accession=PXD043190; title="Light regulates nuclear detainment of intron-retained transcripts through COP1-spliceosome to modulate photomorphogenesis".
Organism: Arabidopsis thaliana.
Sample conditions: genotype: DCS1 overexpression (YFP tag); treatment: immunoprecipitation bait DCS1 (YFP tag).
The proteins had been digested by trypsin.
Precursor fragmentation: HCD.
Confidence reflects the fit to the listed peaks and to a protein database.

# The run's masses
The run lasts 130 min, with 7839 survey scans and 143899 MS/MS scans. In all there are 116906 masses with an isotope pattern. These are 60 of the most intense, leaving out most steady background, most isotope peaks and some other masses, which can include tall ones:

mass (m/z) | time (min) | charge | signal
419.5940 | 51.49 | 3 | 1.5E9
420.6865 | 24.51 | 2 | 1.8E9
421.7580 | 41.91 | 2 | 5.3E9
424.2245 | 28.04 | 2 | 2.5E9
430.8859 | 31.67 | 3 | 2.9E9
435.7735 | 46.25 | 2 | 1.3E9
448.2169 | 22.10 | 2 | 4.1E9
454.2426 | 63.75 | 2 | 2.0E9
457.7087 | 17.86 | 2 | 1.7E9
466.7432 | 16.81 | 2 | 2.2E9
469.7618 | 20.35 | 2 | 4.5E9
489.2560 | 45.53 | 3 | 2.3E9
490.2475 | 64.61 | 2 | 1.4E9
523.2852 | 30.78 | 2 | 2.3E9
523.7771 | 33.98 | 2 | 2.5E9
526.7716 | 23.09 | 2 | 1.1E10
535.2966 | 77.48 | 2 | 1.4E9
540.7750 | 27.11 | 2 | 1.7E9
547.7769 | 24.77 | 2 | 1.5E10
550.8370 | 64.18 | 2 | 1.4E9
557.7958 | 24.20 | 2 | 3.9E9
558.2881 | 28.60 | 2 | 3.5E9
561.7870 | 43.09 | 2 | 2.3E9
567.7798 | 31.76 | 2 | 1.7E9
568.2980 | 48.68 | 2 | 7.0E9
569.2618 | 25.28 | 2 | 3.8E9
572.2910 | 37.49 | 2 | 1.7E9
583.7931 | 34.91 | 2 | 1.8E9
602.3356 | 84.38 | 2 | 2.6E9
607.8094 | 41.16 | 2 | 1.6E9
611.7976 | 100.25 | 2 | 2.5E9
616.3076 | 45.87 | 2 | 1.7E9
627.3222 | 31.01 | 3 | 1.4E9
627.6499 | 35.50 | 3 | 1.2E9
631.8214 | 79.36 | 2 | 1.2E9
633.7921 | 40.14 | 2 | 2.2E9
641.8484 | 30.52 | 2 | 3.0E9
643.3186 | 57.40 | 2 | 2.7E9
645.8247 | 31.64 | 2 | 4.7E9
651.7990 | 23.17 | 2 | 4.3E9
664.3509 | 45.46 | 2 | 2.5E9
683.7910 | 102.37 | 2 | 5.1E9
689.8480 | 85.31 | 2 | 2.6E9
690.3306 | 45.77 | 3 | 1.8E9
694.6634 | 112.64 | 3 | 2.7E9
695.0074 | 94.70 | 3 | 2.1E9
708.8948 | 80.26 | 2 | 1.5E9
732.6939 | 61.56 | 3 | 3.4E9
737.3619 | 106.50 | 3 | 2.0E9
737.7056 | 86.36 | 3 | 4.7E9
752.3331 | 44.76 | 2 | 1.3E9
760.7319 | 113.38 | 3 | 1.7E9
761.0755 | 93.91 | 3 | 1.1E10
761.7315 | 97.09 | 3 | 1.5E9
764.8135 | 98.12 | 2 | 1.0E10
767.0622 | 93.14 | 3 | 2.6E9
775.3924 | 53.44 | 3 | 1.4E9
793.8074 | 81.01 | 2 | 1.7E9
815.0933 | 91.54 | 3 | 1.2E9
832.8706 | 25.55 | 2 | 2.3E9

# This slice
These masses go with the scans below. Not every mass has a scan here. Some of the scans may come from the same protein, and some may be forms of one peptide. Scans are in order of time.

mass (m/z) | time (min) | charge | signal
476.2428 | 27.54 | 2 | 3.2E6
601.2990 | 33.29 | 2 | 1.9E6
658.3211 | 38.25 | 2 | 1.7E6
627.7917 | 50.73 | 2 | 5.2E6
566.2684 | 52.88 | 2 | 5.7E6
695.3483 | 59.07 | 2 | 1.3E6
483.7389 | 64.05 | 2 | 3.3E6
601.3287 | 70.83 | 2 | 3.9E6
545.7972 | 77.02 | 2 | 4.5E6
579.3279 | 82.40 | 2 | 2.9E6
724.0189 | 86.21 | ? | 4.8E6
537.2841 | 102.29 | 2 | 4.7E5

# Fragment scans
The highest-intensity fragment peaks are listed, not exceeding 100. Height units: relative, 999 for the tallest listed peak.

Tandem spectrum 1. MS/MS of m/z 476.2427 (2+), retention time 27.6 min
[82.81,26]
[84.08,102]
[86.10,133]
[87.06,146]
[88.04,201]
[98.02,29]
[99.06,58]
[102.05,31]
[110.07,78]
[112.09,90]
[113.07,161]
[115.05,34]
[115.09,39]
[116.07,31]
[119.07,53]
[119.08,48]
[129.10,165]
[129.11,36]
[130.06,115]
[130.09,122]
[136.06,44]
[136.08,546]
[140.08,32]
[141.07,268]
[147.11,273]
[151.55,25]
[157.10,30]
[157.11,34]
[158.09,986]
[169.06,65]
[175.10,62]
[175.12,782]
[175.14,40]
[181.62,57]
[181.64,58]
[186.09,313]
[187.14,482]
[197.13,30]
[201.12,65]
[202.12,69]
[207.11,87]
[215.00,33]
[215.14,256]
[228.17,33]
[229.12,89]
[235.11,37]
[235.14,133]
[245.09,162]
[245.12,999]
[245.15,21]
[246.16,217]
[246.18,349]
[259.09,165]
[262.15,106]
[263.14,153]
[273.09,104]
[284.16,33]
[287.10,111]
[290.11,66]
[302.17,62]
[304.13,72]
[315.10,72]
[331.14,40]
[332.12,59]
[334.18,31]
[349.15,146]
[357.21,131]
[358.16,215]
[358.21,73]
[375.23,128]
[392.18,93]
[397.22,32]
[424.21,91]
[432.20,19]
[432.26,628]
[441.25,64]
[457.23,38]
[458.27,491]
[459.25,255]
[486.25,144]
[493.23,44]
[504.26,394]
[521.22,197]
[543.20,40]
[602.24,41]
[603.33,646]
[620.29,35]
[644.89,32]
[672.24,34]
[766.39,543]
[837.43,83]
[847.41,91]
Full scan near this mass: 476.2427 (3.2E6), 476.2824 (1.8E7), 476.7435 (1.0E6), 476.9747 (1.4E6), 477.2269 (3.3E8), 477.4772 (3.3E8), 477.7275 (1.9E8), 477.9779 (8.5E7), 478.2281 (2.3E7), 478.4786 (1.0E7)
ID: NAYVEEVK (99%)
Source protein: Obg-like ATPase 1 (ENGD-2, F4I3J0)
Fragment matches:
a2+: 158.09
y5+: 603.33
imm(Y): 136.08
y6+: 766.39
y4+: 504.26
y2+: 246.18
b2+: 186.09
y1+: 147.11
VEE internal: 358.16
YVEE internal: 521.22
y1-H2O+: 129.10
a1+: 87.06
b3+: 349.15
y4-H2O+: 486.25
y3-H2O+: 357.21
y3+: 375.23
y1-NH3+: 130.09
imm(K-NH3): 84.08
YVE internal: 392.18
y7+: 837.43
b2-NH3+: 169.06
y5++: 302.17
b3-NH3+: 332.12
b3-H2O+: 331.14
VEEV internal: 457.23
y2-H2O+: 228.17
AYV internal: 334.18
imm(E): 102.05

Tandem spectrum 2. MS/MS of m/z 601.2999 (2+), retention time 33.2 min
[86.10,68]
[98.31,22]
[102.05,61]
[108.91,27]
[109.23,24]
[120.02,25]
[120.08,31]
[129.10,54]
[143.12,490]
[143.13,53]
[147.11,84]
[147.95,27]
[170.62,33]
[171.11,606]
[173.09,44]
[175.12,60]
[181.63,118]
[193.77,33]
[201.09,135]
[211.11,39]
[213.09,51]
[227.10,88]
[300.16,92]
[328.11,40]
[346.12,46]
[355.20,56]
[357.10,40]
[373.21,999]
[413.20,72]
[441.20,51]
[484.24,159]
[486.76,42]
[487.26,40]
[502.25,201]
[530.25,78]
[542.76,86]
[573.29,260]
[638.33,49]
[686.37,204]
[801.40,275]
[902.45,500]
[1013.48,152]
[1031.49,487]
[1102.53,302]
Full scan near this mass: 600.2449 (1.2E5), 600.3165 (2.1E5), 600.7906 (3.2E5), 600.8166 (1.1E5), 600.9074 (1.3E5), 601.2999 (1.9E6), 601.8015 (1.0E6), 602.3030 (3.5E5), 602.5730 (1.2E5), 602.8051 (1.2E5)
ID: VAETDLAEPEK (99%)
Source protein: Obg-like ATPase 1 (ENGD-2, F4I3J0)
Fragment matches:
y3+: 373.21
b2+: 171.11
y8+: 902.45
a2+: 143.12
y9+: 1031.49
y10+: 1102.53
y7+: 801.40
y5+: 573.29
y6+: 686.37
y4+: 502.25
y4-H2O+: 484.24
y9-H2O+: 1013.48
AE internal: 201.09
b3+: 300.16
EP internal: 227.10
y10-H2O++: 542.76
y1+: 147.11
imm(L/I): 86.10
imm(E): 102.05
y3-H2O+: 355.20
y1-H2O+: 129.10
ETD internal: 346.12
AE-CO internal: 173.09
ETD-H2O internal: 328.11

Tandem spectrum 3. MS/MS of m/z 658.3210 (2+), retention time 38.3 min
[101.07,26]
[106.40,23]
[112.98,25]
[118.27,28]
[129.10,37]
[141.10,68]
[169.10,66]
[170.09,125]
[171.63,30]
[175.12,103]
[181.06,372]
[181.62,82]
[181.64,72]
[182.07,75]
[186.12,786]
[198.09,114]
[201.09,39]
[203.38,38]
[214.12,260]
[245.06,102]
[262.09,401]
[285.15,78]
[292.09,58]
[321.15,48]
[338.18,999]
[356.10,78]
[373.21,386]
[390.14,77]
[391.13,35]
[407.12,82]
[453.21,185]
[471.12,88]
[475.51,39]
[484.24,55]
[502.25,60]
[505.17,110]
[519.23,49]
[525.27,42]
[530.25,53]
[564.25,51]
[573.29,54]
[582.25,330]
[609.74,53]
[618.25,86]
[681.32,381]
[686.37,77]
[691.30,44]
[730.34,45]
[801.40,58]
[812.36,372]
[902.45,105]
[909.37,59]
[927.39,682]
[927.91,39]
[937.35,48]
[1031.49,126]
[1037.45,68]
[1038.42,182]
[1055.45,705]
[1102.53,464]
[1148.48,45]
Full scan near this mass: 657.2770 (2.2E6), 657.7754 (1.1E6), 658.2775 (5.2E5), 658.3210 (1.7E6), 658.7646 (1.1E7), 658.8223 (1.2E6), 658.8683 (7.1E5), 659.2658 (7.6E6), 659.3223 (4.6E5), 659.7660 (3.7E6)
Compared with scan 2, this peptide measures about 114.04 Da heavier. Shared peaks include scan 2's y3+, y4+, y5+, y6+, y7+, y8+, y9+ and y10+. Shifted by that mass: scan 2's b2+ to 285.15 (b3+ here).
ID: NVAETDLAEPEK (99%)
Source protein: Obg-like ATPase 1 (ENGD-2, F4I3J0)
Fragment matches:
a2+: 186.12
y10+: 1102.53
y3+: 373.21
b2+: 214.12
y9+: 1031.49
y8+: 902.45
b3+: 285.15
y6+: 686.37
y4+: 502.25
y7+: 801.40
y4-H2O+: 484.24
y5+: 573.29
y1-H2O+: 129.10

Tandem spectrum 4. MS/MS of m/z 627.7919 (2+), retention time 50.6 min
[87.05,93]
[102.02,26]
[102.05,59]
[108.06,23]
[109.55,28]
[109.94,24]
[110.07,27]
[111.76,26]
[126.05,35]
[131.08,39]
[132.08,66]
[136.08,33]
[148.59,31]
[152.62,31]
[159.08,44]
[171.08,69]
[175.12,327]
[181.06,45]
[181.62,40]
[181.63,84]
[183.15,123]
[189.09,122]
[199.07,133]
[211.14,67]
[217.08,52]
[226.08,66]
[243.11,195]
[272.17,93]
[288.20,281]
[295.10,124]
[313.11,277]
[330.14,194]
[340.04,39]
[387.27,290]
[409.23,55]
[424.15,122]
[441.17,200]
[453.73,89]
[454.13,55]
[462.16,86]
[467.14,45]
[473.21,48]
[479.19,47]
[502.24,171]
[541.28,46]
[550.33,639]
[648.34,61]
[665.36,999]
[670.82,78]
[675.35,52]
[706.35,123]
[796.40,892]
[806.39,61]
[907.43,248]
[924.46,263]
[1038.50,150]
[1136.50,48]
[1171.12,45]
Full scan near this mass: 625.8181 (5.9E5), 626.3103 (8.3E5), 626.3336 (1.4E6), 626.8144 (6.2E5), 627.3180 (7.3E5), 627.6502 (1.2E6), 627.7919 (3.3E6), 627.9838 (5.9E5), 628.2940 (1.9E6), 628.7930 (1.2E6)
ID: ESNQMDYVIR (99%)
Source protein: Uncharacterized protein (At2g23390, A0A178W2B7)
Fragment matches:
y5+: 665.36
y6+: 796.40
y4+: 550.33
y1+: 175.12
y3+: 387.27
y2+: 288.20
b3-H2O+: 313.11
y7+: 924.46
y7-NH3+: 907.43
b4-H2O+: 441.17
NQ internal: 243.11
SNQ internal: 330.14
y8+: 1038.50
b2-H2O+: 199.07
a2+: 189.09
imm(N): 87.05
y7-H2O++: 453.73
y5-NH3+: 648.34
a1+: 102.05
b2+: 217.08
imm(Y): 136.08

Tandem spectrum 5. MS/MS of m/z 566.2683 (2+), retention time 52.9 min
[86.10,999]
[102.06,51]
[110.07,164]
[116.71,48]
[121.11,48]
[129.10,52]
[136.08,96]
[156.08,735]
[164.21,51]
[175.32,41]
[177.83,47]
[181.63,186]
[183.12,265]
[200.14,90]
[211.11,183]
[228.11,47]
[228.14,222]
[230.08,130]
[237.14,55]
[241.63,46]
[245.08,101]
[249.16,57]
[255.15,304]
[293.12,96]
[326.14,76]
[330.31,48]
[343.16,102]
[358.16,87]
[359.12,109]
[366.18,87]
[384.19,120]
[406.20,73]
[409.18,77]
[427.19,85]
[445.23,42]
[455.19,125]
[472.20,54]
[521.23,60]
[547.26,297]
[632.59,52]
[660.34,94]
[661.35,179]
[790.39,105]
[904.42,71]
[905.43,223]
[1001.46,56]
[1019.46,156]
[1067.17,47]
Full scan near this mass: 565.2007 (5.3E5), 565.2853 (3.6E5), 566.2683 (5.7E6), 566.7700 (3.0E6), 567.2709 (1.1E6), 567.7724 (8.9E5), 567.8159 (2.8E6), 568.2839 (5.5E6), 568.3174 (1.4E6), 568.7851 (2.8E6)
ID: LNDELYEVH (99%)
Source protein: 25.3 kDa vesicle transport protein SEC22-1 (SEC221, Q94AU2)
Fragment matches:
imm(L/I): 86.10
y1+: 156.08
y2+: 255.15
y4+: 547.26
b2+: 228.14
b2-NH3+: 211.11
imm(H): 110.07
ND internal: 230.08
b4-NH3+: 455.19
y3+: 384.19
NDE internal: 359.12
b3+: 343.16
DE internal: 245.08
imm(Y): 136.08
YE internal: 293.12
y5+: 660.34
a2+: 200.14
y3-H2O+: 366.18
DEL internal: 358.16
b3-NH3+: 326.14
ELY internal: 406.20
y7+: 904.42
DELY internal: 521.23
y2-H2O+: 237.14
b4+: 472.20
imm(E): 102.06

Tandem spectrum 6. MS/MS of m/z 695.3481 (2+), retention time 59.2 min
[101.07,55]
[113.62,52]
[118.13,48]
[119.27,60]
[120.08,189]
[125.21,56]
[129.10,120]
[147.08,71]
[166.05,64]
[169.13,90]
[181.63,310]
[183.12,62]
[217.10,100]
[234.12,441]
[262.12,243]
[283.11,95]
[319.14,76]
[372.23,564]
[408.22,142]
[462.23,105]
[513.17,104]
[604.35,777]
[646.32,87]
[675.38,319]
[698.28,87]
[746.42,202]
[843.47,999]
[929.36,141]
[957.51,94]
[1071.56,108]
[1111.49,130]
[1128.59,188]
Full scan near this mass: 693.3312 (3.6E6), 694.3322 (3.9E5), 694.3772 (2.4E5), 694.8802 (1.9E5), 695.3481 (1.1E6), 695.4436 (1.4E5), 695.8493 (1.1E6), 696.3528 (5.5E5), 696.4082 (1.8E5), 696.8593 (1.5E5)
ID: NFGNNPAAPVGGFK (99%)
Source protein: Importin subunit alpha-4 (IMPA4, O80480)
Fragment matches:
y9+: 843.47
y6+: 604.35
a2+: 234.12
y7+: 675.38
b2+: 262.12
y8+: 746.42
imm(F): 120.08
y12+: 1128.59
y4+: 408.22
y1-H2O+: 129.10
y11+: 1071.56
y10+: 957.51
b7-NH3+: 698.28
b3+: 319.14

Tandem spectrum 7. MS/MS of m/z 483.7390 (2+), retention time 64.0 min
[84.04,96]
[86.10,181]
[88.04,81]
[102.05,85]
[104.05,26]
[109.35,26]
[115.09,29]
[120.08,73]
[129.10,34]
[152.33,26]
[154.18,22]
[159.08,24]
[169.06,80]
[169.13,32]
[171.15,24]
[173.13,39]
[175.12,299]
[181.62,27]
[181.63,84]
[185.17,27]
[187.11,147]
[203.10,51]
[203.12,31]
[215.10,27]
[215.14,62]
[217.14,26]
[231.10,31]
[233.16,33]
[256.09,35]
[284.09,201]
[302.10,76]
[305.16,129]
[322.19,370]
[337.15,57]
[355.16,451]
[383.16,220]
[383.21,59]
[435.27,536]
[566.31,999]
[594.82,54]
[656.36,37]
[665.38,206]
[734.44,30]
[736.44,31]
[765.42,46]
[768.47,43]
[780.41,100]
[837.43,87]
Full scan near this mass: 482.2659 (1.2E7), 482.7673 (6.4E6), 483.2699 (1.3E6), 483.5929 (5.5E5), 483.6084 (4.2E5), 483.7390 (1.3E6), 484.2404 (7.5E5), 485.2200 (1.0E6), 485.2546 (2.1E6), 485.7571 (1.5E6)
ID: EGDVMLFR (99%)
Source protein: Obg-like ATPase 1 (ENGD-2, F4I3J0)
Fragment matches:
y4+: 566.31
y3+: 435.27
y2+: 322.19
y1+: 175.12
b4-H2O+: 383.16
y5+: 665.38
b3-H2O+: 284.09
imm(L/I): 86.10
DV-CO internal: 187.11
y2-NH3+: 305.16
y6+: 780.41
imm(E-H2O): 84.04
y7+: 837.43
a1+: 102.05
imm(D): 88.04
b2-H2O+: 169.06
b3+: 302.10
imm(F): 120.08
DV internal: 215.10
imm(M): 104.05
a2+: 159.08

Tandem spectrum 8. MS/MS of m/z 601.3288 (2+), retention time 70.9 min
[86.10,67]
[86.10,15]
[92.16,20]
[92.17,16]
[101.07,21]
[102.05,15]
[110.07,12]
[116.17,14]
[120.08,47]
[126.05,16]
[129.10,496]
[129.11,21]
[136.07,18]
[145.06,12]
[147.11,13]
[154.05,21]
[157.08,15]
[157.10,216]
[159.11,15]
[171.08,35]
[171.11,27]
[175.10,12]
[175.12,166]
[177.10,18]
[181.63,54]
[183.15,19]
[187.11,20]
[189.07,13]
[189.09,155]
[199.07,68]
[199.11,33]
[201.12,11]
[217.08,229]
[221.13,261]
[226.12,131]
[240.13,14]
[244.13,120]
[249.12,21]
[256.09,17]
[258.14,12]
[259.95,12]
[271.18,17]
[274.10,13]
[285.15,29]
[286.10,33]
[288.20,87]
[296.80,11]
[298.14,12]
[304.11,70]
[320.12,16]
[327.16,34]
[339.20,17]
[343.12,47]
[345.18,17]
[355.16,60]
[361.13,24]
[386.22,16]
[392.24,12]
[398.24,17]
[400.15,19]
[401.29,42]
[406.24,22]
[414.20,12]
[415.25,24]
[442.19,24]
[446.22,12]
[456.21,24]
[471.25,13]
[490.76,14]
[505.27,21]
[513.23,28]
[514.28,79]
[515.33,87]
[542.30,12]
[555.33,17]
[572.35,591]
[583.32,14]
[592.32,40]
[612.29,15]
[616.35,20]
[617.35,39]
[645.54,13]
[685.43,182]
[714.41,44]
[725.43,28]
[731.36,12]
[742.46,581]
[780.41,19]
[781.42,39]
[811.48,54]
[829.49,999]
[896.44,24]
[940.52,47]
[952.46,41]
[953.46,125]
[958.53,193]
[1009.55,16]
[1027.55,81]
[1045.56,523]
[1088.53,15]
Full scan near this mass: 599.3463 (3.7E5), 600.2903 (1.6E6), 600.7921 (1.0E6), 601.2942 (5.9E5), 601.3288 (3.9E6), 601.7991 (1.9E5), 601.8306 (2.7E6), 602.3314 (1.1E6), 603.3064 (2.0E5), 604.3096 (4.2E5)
ID: GVSESGLGNLIR (99%)
Source protein: Obg-like ATPase 1 (ENGD-2, F4I3J0)
Fragment matches:
y8+: 829.49
y5+: 572.35
y7+: 742.46
y10+: 1045.56
a2+: 129.10
SE internal: 217.08
b2+: 157.10
y9+: 958.53
y6+: 685.43
y1+: 175.12
SE-CO internal: 189.09
b3-H2O+: 226.12
b3+: 244.13
y2+: 288.20
y4+: 515.33
y10-H2O++: 514.28
SES internal: 304.11
SE-H2O internal: 199.07
imm(L/I): 86.10
b4-H2O+: 355.16
y8-H2O+: 811.48
y9-H2O+: 940.52
y3+: 401.29
prec-H2O++: 592.32
SES-H2O internal: 286.10
y7-NH3+: 725.43
GL internal: 171.11
y8++: 415.25
b5-H2O+: 442.19
SESG internal: 361.13
b10-H2O+: 896.44
y8-H2O++: 406.24
imm(R): 129.11
VS internal: 187.11
y2-NH3+: 271.18
y5-NH3+: 555.33
ESG-H2O internal: 256.09
imm(E): 102.05
VS-CO internal: 159.11
SGL-H2O internal: 240.13
ESG internal: 274.10
SG internal: 145.06
SGL internal: 258.14

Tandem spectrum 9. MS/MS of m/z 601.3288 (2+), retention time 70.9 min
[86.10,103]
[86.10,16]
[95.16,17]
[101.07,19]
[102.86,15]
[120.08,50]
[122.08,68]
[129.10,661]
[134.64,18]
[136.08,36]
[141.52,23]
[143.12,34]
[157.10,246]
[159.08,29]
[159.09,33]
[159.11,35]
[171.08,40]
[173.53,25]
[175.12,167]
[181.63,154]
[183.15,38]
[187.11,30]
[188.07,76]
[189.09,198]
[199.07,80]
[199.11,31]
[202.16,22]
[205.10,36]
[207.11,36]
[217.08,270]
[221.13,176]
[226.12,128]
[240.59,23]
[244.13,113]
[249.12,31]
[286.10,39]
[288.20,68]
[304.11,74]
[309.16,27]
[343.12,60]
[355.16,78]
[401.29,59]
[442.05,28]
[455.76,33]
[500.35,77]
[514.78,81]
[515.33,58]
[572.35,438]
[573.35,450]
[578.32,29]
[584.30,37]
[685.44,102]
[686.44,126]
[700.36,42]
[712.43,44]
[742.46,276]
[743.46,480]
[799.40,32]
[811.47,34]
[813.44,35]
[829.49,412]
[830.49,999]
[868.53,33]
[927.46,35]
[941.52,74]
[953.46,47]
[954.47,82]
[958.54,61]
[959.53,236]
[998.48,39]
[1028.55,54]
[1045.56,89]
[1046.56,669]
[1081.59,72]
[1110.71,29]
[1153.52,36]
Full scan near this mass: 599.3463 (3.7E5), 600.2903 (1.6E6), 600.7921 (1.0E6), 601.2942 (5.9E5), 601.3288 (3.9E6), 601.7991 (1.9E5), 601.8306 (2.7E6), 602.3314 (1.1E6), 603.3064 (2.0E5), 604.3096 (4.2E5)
The same precursor as scan 8 and at about the same time. Recurring here: that scan's y3+, y4+, y5+, y6+, y7+, y8+, y9+ and y10+.
ID: GVSESGLGNLIR (99%)
Source protein: Obg-like ATPase 1 (ENGD-2, F4I3J0)
Fragment matches:
a2+: 129.10
y5+: 572.35
y8+: 829.49
y7+: 742.46
b2+: 157.10
y1+: 175.12
b3-H2O+: 226.12
b3+: 244.13
imm(L/I): 86.10
y6+: 685.44
y10+: 1045.56
y10-NH3++: 514.78
b4-H2O+: 355.16
SES internal: 304.11
y2+: 288.20
y9+: 958.54
y3+: 401.29
y4+: 515.33
SES-H2O internal: 286.10
y8-H2O+: 811.47

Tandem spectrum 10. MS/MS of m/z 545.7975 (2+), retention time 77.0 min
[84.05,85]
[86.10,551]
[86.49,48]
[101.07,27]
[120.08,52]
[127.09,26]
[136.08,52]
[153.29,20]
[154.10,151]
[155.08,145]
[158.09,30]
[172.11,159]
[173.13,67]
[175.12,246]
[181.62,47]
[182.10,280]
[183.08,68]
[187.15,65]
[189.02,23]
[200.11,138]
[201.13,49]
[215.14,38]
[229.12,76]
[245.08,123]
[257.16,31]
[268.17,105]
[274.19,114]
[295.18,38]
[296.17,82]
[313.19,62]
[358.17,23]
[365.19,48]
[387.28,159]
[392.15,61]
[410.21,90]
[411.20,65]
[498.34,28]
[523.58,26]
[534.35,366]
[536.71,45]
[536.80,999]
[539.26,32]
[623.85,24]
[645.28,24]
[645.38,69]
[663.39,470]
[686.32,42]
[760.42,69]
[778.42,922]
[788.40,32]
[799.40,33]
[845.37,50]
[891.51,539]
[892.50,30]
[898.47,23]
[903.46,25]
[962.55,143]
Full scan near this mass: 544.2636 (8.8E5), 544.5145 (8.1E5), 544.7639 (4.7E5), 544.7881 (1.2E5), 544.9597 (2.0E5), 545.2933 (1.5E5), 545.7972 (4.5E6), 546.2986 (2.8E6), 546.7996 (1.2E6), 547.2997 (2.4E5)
ID: QAIDEFLVR (99%)
Source protein: Uncharacterized protein (At2g23390, A0A178W2B7)
Fragment matches:
prec-H2O++: 536.80
y6+: 778.42
imm(L/I): 86.10
y7+: 891.51
y5+: 663.39
y4+: 534.35
b2-H2O+: 182.10
y1+: 175.12
y3+: 387.28
a2+: 172.11
y8+: 962.55
b2+: 200.11
DE internal: 245.08
y2+: 274.19
b4-H2O+: 410.21
imm(E-H2O): 84.05
b3-NH3+: 296.17
ID internal: 229.12
y5-H2O+: 645.38
y6-H2O+: 760.42
b2-NH3+: 183.08
b4-NH3+: 411.20
b3+: 313.19
DEF internal: 392.15
imm(F): 120.08
ID-CO internal: 201.13
b3-H2O+: 295.18
b7-H2O+: 799.40
b5-H2O+: 539.26
y2-NH3+: 257.16
y1-NH3+: 158.09
a1+: 101.07
IDE internal: 358.17
b8-H2O+: 898.47

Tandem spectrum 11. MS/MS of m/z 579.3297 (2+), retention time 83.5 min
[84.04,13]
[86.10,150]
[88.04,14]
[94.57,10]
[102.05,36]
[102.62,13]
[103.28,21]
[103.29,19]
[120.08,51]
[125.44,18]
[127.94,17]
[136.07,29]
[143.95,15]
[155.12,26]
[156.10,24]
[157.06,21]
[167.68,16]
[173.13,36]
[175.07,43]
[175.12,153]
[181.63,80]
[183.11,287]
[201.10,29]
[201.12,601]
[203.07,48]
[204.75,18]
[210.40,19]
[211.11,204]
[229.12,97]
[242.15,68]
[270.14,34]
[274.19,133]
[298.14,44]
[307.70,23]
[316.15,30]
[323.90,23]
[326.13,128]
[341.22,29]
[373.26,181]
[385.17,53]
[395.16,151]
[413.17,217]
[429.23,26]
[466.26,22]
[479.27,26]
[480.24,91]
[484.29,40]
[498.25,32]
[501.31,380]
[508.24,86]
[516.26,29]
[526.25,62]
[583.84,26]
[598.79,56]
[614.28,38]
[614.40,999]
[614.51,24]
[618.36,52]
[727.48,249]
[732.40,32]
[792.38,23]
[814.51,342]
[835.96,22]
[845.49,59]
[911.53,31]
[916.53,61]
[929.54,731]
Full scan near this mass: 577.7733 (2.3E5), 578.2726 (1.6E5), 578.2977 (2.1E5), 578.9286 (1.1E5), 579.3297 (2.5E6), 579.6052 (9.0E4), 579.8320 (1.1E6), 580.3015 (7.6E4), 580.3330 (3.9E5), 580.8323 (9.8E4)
ID: EVDSILQVVR (99%)
Source protein: Obg-like ATPase 1 (ENGD-2, F4I3J0)
Fragment matches:
y5+: 614.40
y8+: 929.54
a2+: 201.12
y4+: 501.31
y7+: 814.51
y6+: 727.48
b4-H2O+: 413.17
b2-H2O+: 211.11
y3+: 373.26
y1+: 175.12
imm(L/I): 86.10
y2+: 274.19
b3-H2O+: 326.13
b2+: 229.12
LQ internal: 242.15
b5-H2O+: 526.25
DS internal: 203.07
DS-CO internal: 175.07
y4-NH3+: 484.29
a1+: 102.05
y8-H2O+: 911.53
a3+: 316.15
LQV internal: 341.22
y5++: 307.70
imm(D): 88.04
imm(E-H2O): 84.04

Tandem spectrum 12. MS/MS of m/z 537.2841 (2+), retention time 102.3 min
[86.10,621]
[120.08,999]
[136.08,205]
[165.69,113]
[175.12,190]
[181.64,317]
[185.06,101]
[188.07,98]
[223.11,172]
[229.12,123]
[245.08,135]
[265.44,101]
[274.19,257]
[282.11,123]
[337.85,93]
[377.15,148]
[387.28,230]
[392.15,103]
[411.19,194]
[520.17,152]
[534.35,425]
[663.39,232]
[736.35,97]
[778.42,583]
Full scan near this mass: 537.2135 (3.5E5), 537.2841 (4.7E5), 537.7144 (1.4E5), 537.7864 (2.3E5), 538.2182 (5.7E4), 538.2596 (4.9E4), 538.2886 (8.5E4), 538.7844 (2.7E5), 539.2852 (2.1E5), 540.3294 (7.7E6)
Relative to scan 10, this peptide measures about 17.03 Da lighter. Recurring here: that scan's y1+, y2+, y3+, y4+, y5+ and y6+.
ID: [Gln->pyro-Glu]-QAIDEFLVR (99%)
Source protein: Uncharacterized protein (At2g23390, A0A178W2B7)
Fragment matches:
imm(F): 120.08
imm(L/I): 86.10
y6+: 778.42
y4+: 534.35
y2+: 274.19
y5+: 663.39
y3+: 387.28
b4+: 411.19
y1+: 175.12
DE internal: 245.08
ID internal: 229.12
DEF internal: 392.15

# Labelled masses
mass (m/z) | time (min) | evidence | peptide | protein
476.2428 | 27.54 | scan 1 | NAYVEEVK | ENGD-2
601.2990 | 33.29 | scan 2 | VAETDLAEPEK | ENGD-2
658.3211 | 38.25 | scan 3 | NVAETDLAEPEK | ENGD-2
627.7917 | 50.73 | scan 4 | ESNQMDYVIR | Uncharacterized protein (A0A178W2B7)
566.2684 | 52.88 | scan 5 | LNDELYEVH | SEC221
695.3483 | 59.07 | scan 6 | NFGNNPAAPVGGFK | IMPA4
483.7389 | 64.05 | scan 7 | EGDVMLFR | ENGD-2
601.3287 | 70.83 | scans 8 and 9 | GVSESGLGNLIR | ENGD-2
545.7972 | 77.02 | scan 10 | QAIDEFLVR | Uncharacterized protein (A0A178W2B7)
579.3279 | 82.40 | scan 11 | EVDSILQVVR | ENGD-2
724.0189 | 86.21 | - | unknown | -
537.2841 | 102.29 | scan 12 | [Gln->pyro-Glu]-QAIDEFLVR | Uncharacterized protein (A0A178W2B7)

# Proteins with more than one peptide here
- Scans 1, 2, 3, 7, 8, 9 and 11: 6 peptides of Obg-like ATPase 1 (ENGD-2, F4I3J0). These scans cover residues 148-157, 262-281, 318-329 and 411-418 of its 421 residues.
- Scans 4, 10 and 12: 2 peptides of Uncharacterized protein (At2g23390, A0A178W2B7). These scans cover residues 438-456 of its 469 residues.